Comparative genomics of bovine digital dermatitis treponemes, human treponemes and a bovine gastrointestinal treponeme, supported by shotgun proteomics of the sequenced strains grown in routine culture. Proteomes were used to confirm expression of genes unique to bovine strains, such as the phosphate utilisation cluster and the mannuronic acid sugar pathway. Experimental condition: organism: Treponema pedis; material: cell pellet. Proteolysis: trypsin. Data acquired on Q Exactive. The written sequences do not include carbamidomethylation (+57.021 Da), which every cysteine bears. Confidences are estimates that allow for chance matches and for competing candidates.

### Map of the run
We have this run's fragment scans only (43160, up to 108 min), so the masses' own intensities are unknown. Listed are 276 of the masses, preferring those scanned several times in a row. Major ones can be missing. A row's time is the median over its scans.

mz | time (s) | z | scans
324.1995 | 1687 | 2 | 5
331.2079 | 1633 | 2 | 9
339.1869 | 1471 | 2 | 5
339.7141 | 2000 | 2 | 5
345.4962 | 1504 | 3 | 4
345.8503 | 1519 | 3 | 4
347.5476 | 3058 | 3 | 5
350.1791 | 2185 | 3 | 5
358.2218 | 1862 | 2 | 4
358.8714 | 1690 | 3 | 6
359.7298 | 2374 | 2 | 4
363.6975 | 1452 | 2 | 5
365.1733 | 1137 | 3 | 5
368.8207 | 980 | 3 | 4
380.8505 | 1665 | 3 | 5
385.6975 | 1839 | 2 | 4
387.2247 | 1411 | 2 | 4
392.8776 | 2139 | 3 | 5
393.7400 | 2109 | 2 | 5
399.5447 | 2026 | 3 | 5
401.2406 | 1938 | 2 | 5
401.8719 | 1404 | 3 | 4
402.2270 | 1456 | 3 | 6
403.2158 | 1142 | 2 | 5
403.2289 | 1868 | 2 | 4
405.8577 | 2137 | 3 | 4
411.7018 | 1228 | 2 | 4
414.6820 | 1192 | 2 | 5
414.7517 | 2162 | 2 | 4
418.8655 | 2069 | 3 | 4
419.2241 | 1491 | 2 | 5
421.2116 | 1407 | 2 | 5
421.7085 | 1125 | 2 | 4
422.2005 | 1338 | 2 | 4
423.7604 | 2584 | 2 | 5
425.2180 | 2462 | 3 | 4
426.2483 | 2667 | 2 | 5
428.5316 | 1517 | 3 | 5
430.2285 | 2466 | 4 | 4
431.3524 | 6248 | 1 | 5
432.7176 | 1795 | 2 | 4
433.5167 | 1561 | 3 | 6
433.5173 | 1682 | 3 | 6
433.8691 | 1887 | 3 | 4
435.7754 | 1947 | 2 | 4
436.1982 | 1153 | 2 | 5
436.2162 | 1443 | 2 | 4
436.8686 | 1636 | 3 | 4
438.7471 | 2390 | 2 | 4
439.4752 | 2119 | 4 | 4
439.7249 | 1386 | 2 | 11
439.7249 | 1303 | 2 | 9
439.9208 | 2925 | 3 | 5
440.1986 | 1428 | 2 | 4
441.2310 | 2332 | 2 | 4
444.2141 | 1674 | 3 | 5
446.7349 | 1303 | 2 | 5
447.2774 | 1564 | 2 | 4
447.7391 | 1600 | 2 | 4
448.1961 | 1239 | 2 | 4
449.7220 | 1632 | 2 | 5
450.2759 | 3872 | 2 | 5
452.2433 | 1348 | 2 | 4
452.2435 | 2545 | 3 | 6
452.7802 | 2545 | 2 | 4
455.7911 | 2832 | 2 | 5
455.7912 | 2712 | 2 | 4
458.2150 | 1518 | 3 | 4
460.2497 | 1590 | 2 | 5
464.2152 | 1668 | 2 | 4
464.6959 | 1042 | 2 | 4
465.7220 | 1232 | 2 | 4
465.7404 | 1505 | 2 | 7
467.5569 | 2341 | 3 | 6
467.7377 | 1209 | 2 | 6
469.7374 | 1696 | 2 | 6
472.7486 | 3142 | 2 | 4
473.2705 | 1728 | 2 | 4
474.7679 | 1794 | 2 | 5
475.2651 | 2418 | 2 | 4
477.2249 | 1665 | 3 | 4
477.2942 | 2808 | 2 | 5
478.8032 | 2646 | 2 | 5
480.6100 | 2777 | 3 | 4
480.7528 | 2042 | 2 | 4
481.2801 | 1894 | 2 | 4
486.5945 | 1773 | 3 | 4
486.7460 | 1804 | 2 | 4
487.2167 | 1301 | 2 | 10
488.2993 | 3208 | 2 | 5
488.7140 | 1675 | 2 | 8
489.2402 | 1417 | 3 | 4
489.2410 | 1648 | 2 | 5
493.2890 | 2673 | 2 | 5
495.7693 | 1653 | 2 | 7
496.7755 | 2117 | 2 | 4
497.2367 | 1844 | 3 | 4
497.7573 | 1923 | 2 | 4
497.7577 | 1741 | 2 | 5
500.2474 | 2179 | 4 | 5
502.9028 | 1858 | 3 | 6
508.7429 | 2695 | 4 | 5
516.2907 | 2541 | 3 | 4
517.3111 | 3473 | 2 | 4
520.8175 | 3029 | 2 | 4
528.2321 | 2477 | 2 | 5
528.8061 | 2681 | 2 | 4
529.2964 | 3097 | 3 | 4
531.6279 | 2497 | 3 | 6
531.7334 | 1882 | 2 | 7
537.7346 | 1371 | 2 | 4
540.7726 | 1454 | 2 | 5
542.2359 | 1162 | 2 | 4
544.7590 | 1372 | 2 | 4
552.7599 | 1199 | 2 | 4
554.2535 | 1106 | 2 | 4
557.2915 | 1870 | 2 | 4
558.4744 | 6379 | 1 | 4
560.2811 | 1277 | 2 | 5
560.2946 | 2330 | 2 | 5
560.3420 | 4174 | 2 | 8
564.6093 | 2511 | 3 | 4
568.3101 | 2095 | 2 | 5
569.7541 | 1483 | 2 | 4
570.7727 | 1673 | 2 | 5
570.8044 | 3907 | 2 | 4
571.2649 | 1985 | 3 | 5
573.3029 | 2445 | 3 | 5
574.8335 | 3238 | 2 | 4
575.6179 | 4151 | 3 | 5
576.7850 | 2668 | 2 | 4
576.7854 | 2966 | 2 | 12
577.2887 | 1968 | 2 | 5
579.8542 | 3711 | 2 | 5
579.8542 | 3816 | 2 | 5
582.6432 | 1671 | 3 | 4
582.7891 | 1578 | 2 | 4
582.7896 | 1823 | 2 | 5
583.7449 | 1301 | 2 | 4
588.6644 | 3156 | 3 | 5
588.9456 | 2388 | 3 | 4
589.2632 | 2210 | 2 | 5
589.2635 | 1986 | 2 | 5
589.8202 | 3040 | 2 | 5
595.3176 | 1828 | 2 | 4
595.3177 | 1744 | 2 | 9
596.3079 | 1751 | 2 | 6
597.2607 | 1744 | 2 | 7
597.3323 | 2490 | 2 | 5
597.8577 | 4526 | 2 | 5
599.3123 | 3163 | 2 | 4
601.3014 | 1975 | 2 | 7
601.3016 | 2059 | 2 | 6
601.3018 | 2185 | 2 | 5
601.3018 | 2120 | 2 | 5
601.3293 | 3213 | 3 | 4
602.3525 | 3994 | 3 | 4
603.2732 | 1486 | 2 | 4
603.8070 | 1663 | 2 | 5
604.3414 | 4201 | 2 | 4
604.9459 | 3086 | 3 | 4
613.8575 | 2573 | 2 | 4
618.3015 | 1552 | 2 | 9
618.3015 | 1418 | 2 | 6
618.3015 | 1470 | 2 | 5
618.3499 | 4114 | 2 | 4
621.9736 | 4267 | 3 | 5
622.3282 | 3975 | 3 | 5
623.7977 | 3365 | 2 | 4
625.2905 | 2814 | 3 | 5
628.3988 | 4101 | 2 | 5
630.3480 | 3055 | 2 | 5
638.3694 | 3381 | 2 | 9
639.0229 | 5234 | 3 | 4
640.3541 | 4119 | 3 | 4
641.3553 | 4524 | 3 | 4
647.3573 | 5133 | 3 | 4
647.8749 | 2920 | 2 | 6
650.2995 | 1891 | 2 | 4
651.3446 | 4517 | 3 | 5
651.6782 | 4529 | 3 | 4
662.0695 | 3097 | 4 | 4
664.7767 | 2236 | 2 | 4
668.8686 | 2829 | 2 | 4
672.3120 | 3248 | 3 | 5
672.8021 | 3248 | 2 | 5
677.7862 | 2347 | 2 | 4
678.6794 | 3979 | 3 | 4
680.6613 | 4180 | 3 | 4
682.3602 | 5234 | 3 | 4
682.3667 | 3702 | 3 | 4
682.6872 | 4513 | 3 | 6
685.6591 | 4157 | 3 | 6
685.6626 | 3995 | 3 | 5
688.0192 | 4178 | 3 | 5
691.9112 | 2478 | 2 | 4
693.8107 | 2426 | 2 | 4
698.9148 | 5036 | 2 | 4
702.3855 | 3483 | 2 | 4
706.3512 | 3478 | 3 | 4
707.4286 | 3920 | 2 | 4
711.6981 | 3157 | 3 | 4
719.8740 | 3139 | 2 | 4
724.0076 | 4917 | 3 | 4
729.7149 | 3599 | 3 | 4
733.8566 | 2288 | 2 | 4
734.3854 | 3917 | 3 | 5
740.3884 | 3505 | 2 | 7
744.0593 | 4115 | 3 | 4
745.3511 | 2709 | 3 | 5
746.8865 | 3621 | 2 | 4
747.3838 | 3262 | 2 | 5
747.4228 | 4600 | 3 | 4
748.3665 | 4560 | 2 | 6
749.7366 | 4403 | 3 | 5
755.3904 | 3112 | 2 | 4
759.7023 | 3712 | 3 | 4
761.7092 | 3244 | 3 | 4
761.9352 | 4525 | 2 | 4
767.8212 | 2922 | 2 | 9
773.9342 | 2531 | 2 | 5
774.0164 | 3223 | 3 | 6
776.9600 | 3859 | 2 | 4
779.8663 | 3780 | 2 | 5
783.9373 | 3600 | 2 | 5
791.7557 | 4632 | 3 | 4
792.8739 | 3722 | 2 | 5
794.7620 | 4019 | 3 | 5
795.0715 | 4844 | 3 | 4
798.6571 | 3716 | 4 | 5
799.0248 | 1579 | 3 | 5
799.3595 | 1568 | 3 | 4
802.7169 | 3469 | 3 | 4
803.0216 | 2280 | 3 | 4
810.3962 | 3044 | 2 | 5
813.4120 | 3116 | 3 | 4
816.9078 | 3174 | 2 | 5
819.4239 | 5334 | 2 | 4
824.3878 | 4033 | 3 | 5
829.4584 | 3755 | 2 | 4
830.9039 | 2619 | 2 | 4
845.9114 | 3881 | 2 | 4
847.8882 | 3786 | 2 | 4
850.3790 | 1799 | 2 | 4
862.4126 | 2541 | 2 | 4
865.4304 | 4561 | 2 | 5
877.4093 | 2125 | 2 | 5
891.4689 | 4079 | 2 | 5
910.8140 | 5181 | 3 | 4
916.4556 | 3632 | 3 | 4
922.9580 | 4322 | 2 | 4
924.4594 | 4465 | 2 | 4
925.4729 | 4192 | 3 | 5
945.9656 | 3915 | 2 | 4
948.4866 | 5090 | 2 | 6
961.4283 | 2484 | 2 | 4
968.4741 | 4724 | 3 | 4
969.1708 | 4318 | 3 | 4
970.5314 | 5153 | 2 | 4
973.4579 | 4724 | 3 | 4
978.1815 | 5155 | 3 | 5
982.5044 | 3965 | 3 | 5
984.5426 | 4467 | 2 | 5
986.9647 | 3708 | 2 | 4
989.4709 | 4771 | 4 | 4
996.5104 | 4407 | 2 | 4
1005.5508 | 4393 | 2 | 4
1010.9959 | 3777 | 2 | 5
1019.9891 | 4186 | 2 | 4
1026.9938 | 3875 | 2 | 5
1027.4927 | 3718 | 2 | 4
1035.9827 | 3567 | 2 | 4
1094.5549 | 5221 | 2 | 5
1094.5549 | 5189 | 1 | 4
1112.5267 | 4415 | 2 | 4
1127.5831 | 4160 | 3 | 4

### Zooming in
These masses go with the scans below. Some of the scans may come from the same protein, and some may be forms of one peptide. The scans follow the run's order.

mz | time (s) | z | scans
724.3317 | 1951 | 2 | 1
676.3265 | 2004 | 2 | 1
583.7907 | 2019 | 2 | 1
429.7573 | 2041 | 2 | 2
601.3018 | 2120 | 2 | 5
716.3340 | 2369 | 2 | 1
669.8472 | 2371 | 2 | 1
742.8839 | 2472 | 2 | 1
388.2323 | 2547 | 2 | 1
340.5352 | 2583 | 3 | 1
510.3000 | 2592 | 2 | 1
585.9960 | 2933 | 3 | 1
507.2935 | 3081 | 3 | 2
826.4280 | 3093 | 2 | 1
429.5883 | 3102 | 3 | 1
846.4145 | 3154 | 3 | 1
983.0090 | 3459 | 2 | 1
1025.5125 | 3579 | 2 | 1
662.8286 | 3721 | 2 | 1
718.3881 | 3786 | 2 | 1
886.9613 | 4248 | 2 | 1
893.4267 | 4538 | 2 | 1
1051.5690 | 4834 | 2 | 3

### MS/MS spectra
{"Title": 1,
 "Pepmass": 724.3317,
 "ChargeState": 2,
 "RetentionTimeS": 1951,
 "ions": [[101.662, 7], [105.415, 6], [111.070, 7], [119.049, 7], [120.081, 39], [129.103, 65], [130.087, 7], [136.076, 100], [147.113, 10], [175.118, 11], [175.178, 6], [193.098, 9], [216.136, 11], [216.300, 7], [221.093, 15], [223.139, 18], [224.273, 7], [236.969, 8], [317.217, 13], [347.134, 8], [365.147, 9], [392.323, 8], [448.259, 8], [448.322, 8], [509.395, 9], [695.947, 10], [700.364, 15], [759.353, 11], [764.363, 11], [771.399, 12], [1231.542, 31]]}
Suggested sequence: YGGSFTAGM[+15.9949]GADAVK - 0.90
From: DNA-directed RNA polymerase subunit beta' (rpoC, S5ZS96, Treponema pedis)
Fragment assignments:
m/z 136.076: Imm-Y
m/z 129.103: y1-H2O
m/z 120.081: Imm-F
m/z 221.093: b2
m/z 700.364: y8-CH4SO
m/z 317.217: y3
m/z 771.399: y9-CH4SO
m/z 764.363: y8
m/z 147.113: y1
m/z 365.147: b4
m/z 193.098: a2
m/z 347.134: b4-H2O
m/z 130.087: y1-NH3

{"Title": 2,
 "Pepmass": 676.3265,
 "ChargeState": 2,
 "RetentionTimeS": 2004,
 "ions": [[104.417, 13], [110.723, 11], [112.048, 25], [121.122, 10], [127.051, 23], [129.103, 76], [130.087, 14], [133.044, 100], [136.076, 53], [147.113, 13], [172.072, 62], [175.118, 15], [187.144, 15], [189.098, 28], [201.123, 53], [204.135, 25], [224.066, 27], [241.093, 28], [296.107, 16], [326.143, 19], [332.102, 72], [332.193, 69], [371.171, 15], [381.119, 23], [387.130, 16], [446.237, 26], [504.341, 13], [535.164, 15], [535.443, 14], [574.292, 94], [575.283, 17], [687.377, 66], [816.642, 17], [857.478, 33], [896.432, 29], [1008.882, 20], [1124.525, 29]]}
Suggested sequence: GNCYGIIGANGAGK - 0.99
From: Probable ATP-binding protein YbiT (FUT82_16520, A0AAE6M8D2, Treponema phagedenis)
Fragment assignments:
m/z 133.044: Imm-C(cam)
m/z 574.292: y7
m/z 129.103: y1-H2O
m/z 332.102: b3
m/z 332.193: y4
m/z 687.377: y8
m/z 172.072: b2
m/z 136.076: Imm-Y
m/z 857.478: y10
m/z 446.237: y5
m/z 204.135: y2
m/z 535.164: b5-NH3
m/z 130.087: y1-NH3
m/z 147.113: y1

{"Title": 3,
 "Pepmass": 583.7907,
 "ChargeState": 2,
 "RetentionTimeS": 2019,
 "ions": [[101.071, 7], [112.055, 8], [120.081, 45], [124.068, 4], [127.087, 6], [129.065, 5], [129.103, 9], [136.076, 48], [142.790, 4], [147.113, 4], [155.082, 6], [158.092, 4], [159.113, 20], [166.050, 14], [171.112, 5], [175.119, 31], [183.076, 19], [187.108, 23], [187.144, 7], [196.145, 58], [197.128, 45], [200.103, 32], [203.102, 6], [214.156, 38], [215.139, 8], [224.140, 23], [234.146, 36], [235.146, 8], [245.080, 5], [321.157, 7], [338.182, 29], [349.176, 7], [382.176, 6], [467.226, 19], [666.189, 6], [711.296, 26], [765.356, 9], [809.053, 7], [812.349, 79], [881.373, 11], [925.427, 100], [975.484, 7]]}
Suggested sequence: QLLTEDEYR - 0.99
From: DNA-directed RNA polymerase subunit beta' (rpoC, S5ZS96, Treponema pedis)
Fragment assignments:
m/z 925.427: y7
m/z 812.349: y6
m/z 136.076: Imm-Y
m/z 197.128: int(LT-H2O)
m/z 214.156: a2
m/z 175.119: y1
m/z 338.182: y2
m/z 711.296: y5
m/z 224.140: b2-H2O
m/z 467.226: y3
m/z 215.139: int(LT)
m/z 101.071: a1
m/z 187.144: int(LT-CO)
m/z 321.157: y2-NH3
m/z 158.092: y1-NH3

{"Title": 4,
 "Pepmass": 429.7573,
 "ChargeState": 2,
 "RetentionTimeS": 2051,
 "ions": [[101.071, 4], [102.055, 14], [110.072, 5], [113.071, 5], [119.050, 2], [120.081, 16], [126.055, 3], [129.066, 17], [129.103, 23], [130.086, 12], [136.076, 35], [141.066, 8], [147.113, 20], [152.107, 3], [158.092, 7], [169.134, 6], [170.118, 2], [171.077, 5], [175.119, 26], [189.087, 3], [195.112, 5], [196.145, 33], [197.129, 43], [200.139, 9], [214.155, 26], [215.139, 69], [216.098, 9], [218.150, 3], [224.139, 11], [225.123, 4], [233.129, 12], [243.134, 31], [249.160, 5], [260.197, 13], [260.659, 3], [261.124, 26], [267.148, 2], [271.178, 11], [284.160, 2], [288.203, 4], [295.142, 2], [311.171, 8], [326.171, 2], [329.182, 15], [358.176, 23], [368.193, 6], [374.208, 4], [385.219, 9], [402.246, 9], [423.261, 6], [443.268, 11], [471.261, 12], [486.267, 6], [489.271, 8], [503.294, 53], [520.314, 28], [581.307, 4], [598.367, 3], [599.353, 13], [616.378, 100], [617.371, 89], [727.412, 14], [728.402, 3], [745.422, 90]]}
Suggested sequence: IEITNLR - 0.98
From: (3R)-hydroxymyristoyl-ACP dehydratase (TPE_1820, S6A8R6, Treponema pedis)
Fragment assignments:
m/z 616.378: y5
m/z 745.422: y6
m/z 215.139: a2
m/z 503.294: y4
m/z 243.134: b2
m/z 175.119: y1
m/z 329.182: int(ITN)
m/z 727.412: y6-H2O
m/z 102.055: Imm-E
m/z 599.353: y5-NH3
m/z 271.178: y2-NH3
m/z 402.246: y3
m/z 385.219: y3-NH3
m/z 216.098: int(TN)
m/z 311.171: int(ITN-H2O)
m/z 158.092: y1-NH3
m/z 486.267: y4-NH3
m/z 288.203: y2
m/z 225.123: b2-H2O
m/z 598.367: y5-H2O

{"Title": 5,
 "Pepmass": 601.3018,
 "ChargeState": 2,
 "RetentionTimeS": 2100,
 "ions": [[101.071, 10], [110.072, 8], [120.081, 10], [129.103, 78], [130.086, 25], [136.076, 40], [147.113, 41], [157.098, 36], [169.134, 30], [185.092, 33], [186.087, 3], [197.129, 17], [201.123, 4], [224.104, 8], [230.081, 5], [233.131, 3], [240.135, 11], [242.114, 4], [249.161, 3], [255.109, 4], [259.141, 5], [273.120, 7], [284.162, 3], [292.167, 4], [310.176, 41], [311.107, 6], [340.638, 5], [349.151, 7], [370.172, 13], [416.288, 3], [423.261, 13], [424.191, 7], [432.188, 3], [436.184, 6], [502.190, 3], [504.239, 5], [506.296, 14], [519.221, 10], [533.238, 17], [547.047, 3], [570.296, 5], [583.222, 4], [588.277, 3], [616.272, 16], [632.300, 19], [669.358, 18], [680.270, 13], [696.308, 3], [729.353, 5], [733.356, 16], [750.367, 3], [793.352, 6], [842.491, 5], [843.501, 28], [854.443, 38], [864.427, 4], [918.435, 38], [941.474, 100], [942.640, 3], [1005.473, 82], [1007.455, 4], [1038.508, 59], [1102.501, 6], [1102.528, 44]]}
Suggested sequence: unknown

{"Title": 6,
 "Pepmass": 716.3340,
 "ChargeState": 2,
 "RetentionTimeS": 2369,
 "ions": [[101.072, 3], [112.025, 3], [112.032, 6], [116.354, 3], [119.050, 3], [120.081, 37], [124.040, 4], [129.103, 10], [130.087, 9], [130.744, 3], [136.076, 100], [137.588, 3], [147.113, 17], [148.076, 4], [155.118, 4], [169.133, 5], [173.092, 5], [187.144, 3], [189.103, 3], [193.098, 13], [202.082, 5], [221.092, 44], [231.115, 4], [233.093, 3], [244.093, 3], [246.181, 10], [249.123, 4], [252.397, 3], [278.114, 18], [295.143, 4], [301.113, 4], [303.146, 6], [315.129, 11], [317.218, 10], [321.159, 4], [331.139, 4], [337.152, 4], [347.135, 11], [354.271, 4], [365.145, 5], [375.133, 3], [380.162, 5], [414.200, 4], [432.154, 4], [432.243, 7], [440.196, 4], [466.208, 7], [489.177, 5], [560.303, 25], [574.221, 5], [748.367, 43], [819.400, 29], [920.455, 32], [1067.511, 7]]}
Compared with scan 1, this peptide measures about 16.00 Da lighter. Recurring here: scan 1's b2, b4, y1 and y3. Shifted by that mass: that scan's y8 to 748.367.
Suggested sequence: YGGSFTAGMGADAVK - 0.99
From: DNA-directed RNA polymerase subunit beta' (rpoC, S5ZS96, Treponema pedis)
Fragment assignments:
m/z 136.076: Imm-Y
m/z 221.092: b2
m/z 748.367: y8
m/z 120.081: Imm-F
m/z 920.455: y10
m/z 819.400: y9
m/z 560.303: y6
m/z 278.114: b3
m/z 147.113: y1
m/z 193.098: a2
m/z 315.129: int(GADA)
m/z 347.135: b4-H2O
m/z 129.103: y1-H2O
m/z 246.181: y2
m/z 317.218: y3
m/z 130.087: y1-NH3
m/z 1067.511: y11
m/z 432.243: y4
m/z 365.145: b4
m/z 202.082: int(GGS)
m/z 173.092: int(TA)
m/z 249.123: int(FT)
m/z 337.152: a4
m/z 375.133: int(MGAD)
m/z 244.093: int(GAD)

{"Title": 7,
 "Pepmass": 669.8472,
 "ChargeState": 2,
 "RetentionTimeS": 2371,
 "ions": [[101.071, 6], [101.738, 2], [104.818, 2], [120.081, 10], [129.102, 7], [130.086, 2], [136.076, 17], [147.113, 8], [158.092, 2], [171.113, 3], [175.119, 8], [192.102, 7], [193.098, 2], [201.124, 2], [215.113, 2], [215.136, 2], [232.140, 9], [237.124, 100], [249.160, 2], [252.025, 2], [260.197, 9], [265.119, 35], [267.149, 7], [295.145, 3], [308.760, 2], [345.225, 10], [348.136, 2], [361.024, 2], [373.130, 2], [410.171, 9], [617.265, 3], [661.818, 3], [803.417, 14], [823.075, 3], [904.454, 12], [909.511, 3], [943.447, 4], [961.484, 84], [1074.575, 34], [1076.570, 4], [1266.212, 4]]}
Suggested sequence: TYIGTGCQIIGR - 0.99
From: Uncharacterized protein (TPE_1749, S6A0K1, Treponema pedis)
Fragment assignments:
m/z 237.124: a2
m/z 961.484: y9
m/z 265.119: b2
m/z 1074.575: y10
m/z 136.076: Imm-Y
m/z 803.417: y7
m/z 904.454: y8
m/z 345.225: y3
m/z 232.140: y2
m/z 175.119: y1
m/z 101.071: Imm-Q
m/z 171.113: int(IG)
m/z 158.092: y1-NH3
m/z 215.113: y2-NH3

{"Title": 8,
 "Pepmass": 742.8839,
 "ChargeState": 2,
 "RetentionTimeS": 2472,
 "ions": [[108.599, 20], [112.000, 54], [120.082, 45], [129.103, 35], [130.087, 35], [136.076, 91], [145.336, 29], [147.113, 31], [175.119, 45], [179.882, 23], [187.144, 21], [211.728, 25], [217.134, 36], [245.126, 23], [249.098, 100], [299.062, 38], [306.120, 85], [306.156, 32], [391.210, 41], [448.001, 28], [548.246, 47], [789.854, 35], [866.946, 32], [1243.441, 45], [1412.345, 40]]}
Suggested sequence: no peptide assigned

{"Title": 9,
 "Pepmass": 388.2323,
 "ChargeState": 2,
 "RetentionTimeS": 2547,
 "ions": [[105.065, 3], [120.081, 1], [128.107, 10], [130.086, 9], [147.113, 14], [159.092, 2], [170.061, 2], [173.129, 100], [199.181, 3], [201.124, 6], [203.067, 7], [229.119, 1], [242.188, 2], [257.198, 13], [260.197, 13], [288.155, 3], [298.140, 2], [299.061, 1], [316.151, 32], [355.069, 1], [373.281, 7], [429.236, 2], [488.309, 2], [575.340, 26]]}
Suggested sequence: SISDLLK - 0.75; VTSDILK - 0.25
From: DNA-directed RNA polymerase subunit beta' (rpoC, S5ZS96, Treponema pedis), if the peptide is right
Fragment assignments (best match):
m/z 173.129: a2
m/z 316.151: int(ISD)
m/z 575.340: y5
m/z 147.113: y1
m/z 260.197: y2
m/z 130.086: y1-NH3
m/z 373.281: y3
m/z 203.067: int(SD)
m/z 201.124: b2
m/z 288.155: b3
m/z 429.236: int(ISDL)
m/z 242.188: y2-H2O
m/z 298.140: int(ISD-H2O)
m/z 488.309: y4
m/z 229.119: int(DL)

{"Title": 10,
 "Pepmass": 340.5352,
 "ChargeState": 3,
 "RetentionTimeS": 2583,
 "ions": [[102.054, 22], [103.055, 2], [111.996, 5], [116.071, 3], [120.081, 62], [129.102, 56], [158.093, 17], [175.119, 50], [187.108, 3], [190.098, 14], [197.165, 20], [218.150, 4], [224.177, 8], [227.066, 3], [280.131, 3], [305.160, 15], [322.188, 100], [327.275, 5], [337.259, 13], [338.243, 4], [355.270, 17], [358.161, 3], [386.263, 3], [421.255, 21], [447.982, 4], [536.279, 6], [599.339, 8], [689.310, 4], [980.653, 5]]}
Suggested sequence: KLIEDVFR - 0.99
From: DNA-directed RNA polymerase subunit beta' (rpoC, S5ZS96, Treponema pedis)
Fragment assignments:
m/z 322.188: y2
m/z 120.081: Imm-F
m/z 175.119: y1
m/z 102.054: Imm-E
m/z 421.255: y3
m/z 355.270: b3
m/z 158.093: y1-NH3
m/z 305.160: y2-NH3
m/z 337.259: b3-H2O
m/z 599.339: b5
m/z 224.177: b2-H2O
m/z 536.279: y4
m/z 327.275: a3
m/z 338.243: b3-NH3
m/z 358.161: int(IED)

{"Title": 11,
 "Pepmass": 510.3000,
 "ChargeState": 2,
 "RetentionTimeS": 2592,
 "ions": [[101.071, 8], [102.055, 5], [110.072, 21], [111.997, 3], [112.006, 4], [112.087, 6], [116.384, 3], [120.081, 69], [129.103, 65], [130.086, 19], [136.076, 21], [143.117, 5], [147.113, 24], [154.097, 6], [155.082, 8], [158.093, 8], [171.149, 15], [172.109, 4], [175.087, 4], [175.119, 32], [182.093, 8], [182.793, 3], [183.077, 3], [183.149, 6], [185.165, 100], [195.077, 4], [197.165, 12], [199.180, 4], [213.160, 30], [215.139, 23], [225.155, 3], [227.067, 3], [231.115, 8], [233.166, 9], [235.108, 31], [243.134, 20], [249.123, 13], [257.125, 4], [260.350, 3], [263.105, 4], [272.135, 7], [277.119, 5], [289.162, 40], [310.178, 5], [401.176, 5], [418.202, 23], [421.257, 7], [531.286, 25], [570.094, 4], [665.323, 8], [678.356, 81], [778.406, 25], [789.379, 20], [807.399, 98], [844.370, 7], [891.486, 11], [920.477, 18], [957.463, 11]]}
Suggested sequence: KLIEDVFR - 0.99
From: DNA-directed RNA polymerase subunit beta' (rpoC, S5ZS96, Treponema pedis)
Fragment assignments:
m/z 120.081: Imm-F
m/z 175.119: y1
m/z 778.406: y6
m/z 891.486: y7
m/z 665.323: y5
m/z 158.093: y1-NH3
m/z 421.257: y3
m/z 112.087: Imm-R-NH3
m/z 102.055: Imm-E

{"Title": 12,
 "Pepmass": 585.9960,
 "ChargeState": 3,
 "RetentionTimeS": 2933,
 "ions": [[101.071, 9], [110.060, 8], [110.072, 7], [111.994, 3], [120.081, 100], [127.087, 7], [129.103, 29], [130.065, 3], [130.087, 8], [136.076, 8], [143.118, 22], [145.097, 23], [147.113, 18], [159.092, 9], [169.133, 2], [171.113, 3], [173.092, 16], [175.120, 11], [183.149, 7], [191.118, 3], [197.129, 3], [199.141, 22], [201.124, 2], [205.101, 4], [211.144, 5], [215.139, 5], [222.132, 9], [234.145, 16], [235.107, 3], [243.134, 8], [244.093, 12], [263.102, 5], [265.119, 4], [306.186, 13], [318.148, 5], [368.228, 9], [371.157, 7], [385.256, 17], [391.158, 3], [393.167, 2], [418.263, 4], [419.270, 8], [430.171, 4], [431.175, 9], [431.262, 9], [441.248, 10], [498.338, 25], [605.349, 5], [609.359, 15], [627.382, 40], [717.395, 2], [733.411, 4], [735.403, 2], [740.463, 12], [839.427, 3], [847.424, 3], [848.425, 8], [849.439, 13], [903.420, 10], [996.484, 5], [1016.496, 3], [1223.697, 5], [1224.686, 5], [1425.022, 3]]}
Suggested sequence: GLM[+15.9949]SKPTGDIIELPIR - 0.99
From: DNA-directed RNA polymerase subunit beta' (rpoC, S5ZS96, Treponema pedis)
Fragment assignments:
m/z 627.382: y5
m/z 498.338: y4
m/z 143.118: a2
m/z 385.256: y3
m/z 740.463: y6
m/z 175.120: y1
m/z 903.420: b9
m/z 368.228: y3-NH3
m/z 371.157: int(PTGD)
m/z 318.148: b3
m/z 1223.697: y11
m/z 171.113: b2
m/z 1016.496: b10
m/z 839.427: b9-CH4SO

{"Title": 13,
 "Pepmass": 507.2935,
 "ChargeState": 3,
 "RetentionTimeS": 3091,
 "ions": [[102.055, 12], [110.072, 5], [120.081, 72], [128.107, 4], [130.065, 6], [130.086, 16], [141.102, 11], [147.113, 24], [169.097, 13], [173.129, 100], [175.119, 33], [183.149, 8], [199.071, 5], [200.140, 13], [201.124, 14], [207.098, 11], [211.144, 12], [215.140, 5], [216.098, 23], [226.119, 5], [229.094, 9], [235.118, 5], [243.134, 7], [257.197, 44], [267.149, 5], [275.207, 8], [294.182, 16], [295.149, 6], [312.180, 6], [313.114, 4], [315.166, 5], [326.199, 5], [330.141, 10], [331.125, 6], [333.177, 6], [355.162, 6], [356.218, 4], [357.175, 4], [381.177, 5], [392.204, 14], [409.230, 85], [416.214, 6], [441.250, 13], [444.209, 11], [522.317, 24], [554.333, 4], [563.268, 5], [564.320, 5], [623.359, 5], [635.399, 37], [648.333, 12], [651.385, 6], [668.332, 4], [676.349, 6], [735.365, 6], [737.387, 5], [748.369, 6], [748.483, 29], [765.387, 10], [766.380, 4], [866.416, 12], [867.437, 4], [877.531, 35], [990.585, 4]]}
Suggested sequence: SLTNNIEILLPHR - 0.99
From: (3R)-hydroxymyristoyl-ACP dehydratase (TPE_1820, S6A8R6, Treponema pedis)
Fragment assignments:
m/z 173.129: a2
m/z 409.230: y3
m/z 635.399: y5
m/z 877.531: y7
m/z 175.119: y1
m/z 748.483: y6
m/z 522.317: y4
m/z 216.098: int(TN)
m/z 392.204: y3-NH3
m/z 201.124: b2
m/z 102.055: Imm-E
m/z 211.144: int(LP)
m/z 330.141: int(TNN)
m/z 229.094: int(NN)
m/z 183.149: int(LP-CO)
m/z 243.134: int(IE)
m/z 416.214: b4
m/z 312.180: y2
m/z 295.149: y2-NH3
m/z 215.140: int(LT)
m/z 235.118: int(PH)
m/z 110.072: Imm-H
m/z 356.218: int(IEI)
m/z 357.175: int(NIE)
Probable co-eluting peptide: SENLVLMSPEQFK/3 at m/z 507.93, with y1 147.113, y2 294.182, b3 331.125, b4 444.209, y5 648.333, y6 735.365

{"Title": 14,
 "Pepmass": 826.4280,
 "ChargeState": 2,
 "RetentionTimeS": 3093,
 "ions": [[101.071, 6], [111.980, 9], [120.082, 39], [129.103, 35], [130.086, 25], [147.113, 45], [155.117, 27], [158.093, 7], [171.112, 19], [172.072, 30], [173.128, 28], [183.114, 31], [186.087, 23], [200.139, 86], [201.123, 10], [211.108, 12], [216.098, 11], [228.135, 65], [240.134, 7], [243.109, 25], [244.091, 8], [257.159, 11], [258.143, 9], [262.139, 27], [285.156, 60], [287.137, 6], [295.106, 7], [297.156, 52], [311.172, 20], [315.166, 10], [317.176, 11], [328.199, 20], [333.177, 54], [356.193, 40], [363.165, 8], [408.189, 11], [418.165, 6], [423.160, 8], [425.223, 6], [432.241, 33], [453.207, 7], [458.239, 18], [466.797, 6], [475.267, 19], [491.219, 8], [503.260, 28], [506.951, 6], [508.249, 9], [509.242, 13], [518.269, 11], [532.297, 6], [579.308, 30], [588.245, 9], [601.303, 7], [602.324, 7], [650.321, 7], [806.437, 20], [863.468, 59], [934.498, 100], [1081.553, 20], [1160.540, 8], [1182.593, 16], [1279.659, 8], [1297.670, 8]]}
Suggested sequence: IGNANTFAGGGLFVADK - 0.99
From: Uncharacterized protein (TPE_1749, S6A0K1, Treponema pedis)
Fragment assignments:
m/z 934.498: y10
m/z 228.135: int(GGL)
m/z 285.156: b3
m/z 863.468: y9
m/z 333.177: y3
m/z 147.113: y1
m/z 356.193: b4
m/z 120.082: Imm-F
m/z 129.103: y1-H2O
m/z 432.241: y4
m/z 172.072: int(GN)
m/z 579.308: y5
m/z 262.139: y2
m/z 243.109: int(GNA)
m/z 130.086: y1-NH3
m/z 186.087: int(NA)
m/z 328.199: a4
m/z 806.437: y8
m/z 1081.553: y11
m/z 171.112: b2
m/z 1182.593: y12
m/z 216.098: int(NT)
m/z 257.159: a3
m/z 315.166: y3-H2O
m/z 363.165: int(NTF)
m/z 453.207: b5-NH3
m/z 158.093: int(NA-CO)
m/z 287.137: int(ANT)

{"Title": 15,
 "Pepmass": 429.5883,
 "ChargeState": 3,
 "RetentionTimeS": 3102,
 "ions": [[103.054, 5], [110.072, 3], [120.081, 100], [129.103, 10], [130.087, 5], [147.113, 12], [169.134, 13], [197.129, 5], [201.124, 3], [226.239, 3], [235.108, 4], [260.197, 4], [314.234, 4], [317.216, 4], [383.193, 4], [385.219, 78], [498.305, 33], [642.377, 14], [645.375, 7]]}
Suggested sequence: RLDIFPVEGLK - 0.99
From: Lipoprotein (TPE_2226, S5ZWE1, Treponema pedis)
Fragment assignments:
m/z 120.081: Imm-F
m/z 385.219: b3
m/z 498.305: b4
m/z 642.377: y6
m/z 169.134: int(PV-CO)
m/z 147.113: y1
m/z 129.103: y1-H2O
m/z 645.375: b5
m/z 197.129: int(PV)
m/z 130.087: y1-NH3
m/z 260.197: y2
m/z 383.193: int(PVEG)
m/z 317.216: y3

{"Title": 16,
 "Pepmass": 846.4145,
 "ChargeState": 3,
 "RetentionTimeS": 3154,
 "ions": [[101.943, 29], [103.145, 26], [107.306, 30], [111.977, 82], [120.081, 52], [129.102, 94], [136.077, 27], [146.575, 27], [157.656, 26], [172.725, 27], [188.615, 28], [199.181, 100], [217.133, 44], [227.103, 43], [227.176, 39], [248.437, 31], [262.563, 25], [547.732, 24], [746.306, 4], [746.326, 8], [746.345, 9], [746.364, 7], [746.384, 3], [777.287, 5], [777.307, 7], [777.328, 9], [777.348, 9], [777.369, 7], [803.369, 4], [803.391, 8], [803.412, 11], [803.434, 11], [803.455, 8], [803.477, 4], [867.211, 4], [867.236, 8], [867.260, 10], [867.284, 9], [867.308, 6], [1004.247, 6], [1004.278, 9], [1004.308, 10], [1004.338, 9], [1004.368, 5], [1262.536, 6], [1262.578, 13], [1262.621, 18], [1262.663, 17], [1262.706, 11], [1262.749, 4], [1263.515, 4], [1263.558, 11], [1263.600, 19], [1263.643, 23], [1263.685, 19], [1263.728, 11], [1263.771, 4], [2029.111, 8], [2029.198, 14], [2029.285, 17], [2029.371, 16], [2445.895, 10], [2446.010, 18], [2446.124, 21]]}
Suggested sequence: ILFNEEM[+15.9949]PEGVPFTNDALNDKK - 0.50; something else - 0.50
From: DNA-directed RNA polymerase subunit beta' (rpoC, S5ZS96, Treponema pedis), if the peptide is right
Fragment assignments:
m/z 199.181: a2
m/z 129.102: y1-H2O
m/z 120.081: Imm-F
m/z 227.176: b2
m/z 1262.621: y11
m/z 803.434: y7
m/z 746.364: b6

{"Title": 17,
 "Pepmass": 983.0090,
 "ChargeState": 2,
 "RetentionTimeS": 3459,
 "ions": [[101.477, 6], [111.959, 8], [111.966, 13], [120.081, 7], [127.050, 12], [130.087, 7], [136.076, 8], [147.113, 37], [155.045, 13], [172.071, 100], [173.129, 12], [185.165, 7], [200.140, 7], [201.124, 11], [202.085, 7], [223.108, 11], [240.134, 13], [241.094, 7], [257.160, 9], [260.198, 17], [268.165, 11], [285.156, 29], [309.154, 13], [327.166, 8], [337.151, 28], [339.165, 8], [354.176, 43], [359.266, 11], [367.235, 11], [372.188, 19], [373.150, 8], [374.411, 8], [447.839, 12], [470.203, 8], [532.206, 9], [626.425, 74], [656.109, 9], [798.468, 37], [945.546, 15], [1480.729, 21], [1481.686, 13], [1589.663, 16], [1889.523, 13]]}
Suggested sequence: GNLSIGSNNYFGDGPIVIK - 0.99
From: Uncharacterized protein (TPE_1749, S6A0K1, Treponema pedis)
Fragment assignments:
m/z 172.071: b2
m/z 626.425: y6
m/z 354.176: b4-H2O
m/z 798.468: y8
m/z 147.113: y1
m/z 285.156: b3
m/z 1480.729: y14
m/z 372.188: b4
m/z 260.198: y2
m/z 945.546: y9
m/z 155.045: b2-NH3
m/z 173.129: int(LS-CO)
m/z 201.124: int(LS)
m/z 367.235: int(GPIV)
m/z 359.266: y3
m/z 268.165: int(GPI)
m/z 257.160: a3
m/z 136.076: Imm-Y
m/z 373.150: int(GSNN)
m/z 120.081: Imm-F
m/z 130.087: y1-NH3

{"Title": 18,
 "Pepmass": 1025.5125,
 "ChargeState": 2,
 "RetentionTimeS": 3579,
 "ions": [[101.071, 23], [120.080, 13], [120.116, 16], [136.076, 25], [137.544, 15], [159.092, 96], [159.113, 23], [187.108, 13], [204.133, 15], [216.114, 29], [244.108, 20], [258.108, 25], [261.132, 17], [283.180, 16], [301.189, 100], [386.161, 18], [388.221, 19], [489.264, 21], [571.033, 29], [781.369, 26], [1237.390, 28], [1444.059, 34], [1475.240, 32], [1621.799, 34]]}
Suggested sequence: SVGWQEQIIIDYETSPGK - 0.90
From: DNA-directed RNA polymerase subunit beta' (rpoC, S5ZS96, Treponema pedis)
Fragment assignments:
m/z 301.189: y3
m/z 159.092: Imm-W
m/z 216.114: int(GW-CO)
m/z 781.369: y7
m/z 136.076: Imm-Y
m/z 258.108: int(QE)
m/z 101.071: Imm-Q
m/z 159.113: a2
m/z 489.264: y5
m/z 244.108: int(GW)
m/z 388.221: y4
m/z 204.133: y2
m/z 187.108: b2

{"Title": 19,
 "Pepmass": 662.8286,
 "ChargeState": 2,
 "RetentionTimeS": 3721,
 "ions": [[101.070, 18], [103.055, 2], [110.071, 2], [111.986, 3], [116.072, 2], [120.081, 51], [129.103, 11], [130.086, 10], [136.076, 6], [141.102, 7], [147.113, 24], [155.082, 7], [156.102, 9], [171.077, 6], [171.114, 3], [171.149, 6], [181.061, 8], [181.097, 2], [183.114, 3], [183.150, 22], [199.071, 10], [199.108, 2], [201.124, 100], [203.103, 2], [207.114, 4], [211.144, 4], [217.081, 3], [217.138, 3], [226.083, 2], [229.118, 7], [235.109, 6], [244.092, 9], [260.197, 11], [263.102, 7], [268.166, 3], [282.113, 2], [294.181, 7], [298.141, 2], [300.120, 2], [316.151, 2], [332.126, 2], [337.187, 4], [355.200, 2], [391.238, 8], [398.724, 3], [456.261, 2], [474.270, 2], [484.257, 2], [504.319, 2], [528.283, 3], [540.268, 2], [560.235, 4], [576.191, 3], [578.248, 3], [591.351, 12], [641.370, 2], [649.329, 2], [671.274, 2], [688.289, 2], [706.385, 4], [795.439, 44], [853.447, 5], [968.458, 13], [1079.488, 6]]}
Suggested sequence: DIQDFDSLMIK - 0.99
From: DNA-directed RNA polymerase subunit beta' (rpoC, S5ZS96, Treponema pedis)
Fragment assignments:
m/z 201.124: a2
m/z 120.081: Imm-F
m/z 147.113: y1
m/z 101.070: Imm-Q
m/z 591.351: y5
m/z 129.103: y1-H2O
m/z 260.197: y2
m/z 130.086: y1-NH3
m/z 244.092: int(QD)
m/z 391.238: y3
m/z 229.118: b2
m/z 263.102: int(DF)
m/z 235.109: int(DF-CO)
m/z 853.447: y7
m/z 706.385: y6
m/z 316.151: int(DSL)
m/z 298.141: int(DSL-H2O)
m/z 504.319: y4

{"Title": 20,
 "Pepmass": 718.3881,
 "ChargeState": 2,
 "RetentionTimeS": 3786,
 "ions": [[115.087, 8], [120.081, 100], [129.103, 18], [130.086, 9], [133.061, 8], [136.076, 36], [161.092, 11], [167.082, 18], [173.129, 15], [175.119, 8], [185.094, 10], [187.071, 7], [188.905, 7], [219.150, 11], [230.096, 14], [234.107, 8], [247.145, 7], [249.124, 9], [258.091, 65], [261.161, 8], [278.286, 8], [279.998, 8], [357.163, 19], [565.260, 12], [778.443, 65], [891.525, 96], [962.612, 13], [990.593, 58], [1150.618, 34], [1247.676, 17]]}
Suggested sequence: TSPCVLFTLIER - 0.99
From: Ribosomal RNA small subunit methyltransferase G (gidB, S5ZZI0, Treponema pedis)
Fragment assignments:
m/z 120.081: Imm-F
m/z 891.525: y7
m/z 258.091: int(PC)
m/z 778.443: y6
m/z 990.593: y8
m/z 1150.618: y9
m/z 1247.676: y10
m/z 230.096: int(PC-CO)
m/z 161.092: a2
m/z 249.124: int(FT)
m/z 175.119: y1
m/z 261.161: int(LF)

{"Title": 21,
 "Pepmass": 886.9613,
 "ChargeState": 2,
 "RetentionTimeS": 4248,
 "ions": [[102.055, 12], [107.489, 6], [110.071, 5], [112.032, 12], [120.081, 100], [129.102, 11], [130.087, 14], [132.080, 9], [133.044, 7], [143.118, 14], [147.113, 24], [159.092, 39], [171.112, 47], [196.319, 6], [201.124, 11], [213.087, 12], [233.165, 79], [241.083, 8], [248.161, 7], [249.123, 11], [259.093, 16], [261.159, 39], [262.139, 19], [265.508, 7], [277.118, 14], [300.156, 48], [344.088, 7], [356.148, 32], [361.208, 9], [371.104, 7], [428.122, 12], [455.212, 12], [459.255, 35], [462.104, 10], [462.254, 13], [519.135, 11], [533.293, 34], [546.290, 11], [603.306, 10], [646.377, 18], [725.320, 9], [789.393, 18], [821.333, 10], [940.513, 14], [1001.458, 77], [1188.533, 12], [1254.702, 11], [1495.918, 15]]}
Suggested sequence: IFEENSLFFLATVDK - 0.99
From: (3R)-hydroxymyristoyl-ACP dehydratase (TPE_1820, S6A8R6, Treponema pedis)
Fragment assignments:
m/z 120.081: Imm-F
m/z 233.165: a2
m/z 261.159: b2
m/z 533.293: y5
m/z 147.113: y1
m/z 262.139: y2
m/z 646.377: y6
m/z 130.087: y1-NH3
m/z 940.513: y8
m/z 462.254: y4
m/z 102.055: Imm-E
m/z 129.102: y1-H2O
m/z 361.208: y3

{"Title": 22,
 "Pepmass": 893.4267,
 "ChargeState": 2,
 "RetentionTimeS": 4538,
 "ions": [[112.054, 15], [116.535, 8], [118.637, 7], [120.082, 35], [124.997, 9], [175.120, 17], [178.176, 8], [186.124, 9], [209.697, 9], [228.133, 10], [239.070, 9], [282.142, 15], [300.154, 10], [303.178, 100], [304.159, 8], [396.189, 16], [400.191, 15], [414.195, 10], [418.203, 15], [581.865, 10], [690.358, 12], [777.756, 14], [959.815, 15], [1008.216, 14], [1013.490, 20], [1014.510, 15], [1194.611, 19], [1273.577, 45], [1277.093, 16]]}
Suggested sequence: EGLNVMEFFISTN[+0.9840]GAR - 0.85; something else - 0.15
From: DNA-directed RNA polymerase subunit beta' (rpoC, S5ZS96, Treponema pedis)
Fragment assignments:
m/z 303.178: y3
m/z 1273.577: y11
m/z 120.082: Imm-F
m/z 1013.490: y9
m/z 175.120: y1
m/z 396.189: b4-H2O
m/z 282.142: b3-H2O
m/z 400.191: y4-H2O
m/z 418.203: y4
m/z 414.195: b4
m/z 300.154: b3
m/z 228.133: int(LN)

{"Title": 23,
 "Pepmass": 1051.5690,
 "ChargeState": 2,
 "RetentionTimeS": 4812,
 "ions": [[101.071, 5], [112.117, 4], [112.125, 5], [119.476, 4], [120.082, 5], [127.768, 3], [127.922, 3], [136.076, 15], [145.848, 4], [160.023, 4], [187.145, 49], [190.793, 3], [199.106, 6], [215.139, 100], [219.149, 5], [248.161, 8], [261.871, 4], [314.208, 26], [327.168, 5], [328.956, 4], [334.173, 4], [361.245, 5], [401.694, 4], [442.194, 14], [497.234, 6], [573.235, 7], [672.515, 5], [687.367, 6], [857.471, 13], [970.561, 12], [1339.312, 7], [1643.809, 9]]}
Suggested sequence: TIVFPTQDMVLGLYYLTK - 0.90
From: DNA-directed RNA polymerase subunit beta' (rpoC, S5ZS96, Treponema pedis)
Fragment assignments:
m/z 215.139: b2
m/z 187.145: a2
m/z 314.208: b3
m/z 136.076: Imm-Y
m/z 442.194: int(PTQD)
m/z 857.471: y7
m/z 970.561: y8
m/z 248.161: y2
m/z 573.235: int(PTQDM)
m/z 199.106: int(PT)
m/z 687.367: y5
m/z 120.082: Imm-F
m/z 361.245: y3
m/z 327.168: int(PTQ)
m/z 101.071: Imm-Q

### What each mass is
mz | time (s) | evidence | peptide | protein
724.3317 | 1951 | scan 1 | YGGSFTAGM[+15.9949]GADAVK | rpoC
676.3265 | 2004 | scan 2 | GNCYGIIGANGAGK | Probable ATP-binding protein YbiT (A0AAE6M8D2)
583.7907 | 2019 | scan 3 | QLLTEDEYR | rpoC
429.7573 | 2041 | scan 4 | IEITNLR | (3R)-hydroxymyristoyl-ACP dehydratase (S6A8R6)
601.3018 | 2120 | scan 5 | unknown | -
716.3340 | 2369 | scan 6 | YGGSFTAGMGADAVK | rpoC
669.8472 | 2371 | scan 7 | TYIGTGCQIIGR | Uncharacterized protein (S6A0K1)
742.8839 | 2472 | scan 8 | unknown | -
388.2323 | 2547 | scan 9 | SISDLLK (uncertain) | rpoC, if the peptide is right
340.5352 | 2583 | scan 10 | KLIEDVFR | rpoC
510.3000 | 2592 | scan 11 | KLIEDVFR | rpoC
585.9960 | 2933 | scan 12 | GLM[+15.9949]SKPTGDIIELPIR | rpoC
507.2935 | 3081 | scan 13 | SLTNNIEILLPHR | (3R)-hydroxymyristoyl-ACP dehydratase (S6A8R6)
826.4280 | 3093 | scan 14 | IGNANTFAGGGLFVADK | Uncharacterized protein (S6A0K1)
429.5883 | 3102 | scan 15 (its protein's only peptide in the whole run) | RLDIFPVEGLK | Lipoprotein (S5ZWE1) (rests on one peptide)
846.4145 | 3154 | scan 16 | ILFNEEM[+15.9949]PEGVPFTNDALNDKK (uncertain) | rpoC, if the peptide is right
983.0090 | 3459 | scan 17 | GNLSIGSNNYFGDGPIVIK | Uncharacterized protein (S6A0K1)
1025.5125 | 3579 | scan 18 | SVGWQEQIIIDYETSPGK | rpoC
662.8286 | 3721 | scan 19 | DIQDFDSLMIK | rpoC
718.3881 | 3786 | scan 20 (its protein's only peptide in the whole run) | TSPCVLFTLIER | gidB (rests on one peptide)
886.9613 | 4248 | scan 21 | IFEENSLFFLATVDK | (3R)-hydroxymyristoyl-ACP dehydratase (S6A8R6)
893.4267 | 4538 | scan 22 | EGLNVMEFFISTN[+0.9840]GAR | rpoC
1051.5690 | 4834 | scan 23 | TIVFPTQDMVLGLYYLTK | rpoC

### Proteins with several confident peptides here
- Scans 1, 3, 6, 10, 11, 12, 18, 19, 22 and 23: 8 peptides of DNA-directed RNA polymerase subunit beta' (rpoC, S5ZS96, Treponema pedis). These scans cover residues 3-13, 148-156, 162-176, 487-504, 531-548, 583-590, 714-729 and 734-749 of its 1424 residues. Scans 9 and 16 may belong here too.
- Scans 4, 13 and 21: 3 peptides of (3R)-hydroxymyristoyl-ACP dehydratase (TPE_1820, S6A8R6, Treponema pedis). These scans cover residues 2-14, 76-90 and 105-111 of its 143 residues.
- Scans 7, 14 and 17: 3 peptides of Uncharacterized protein (TPE_1749, S6A0K1, Treponema pedis). These scans cover residues 70-105 and 131-142 of its 205 residues.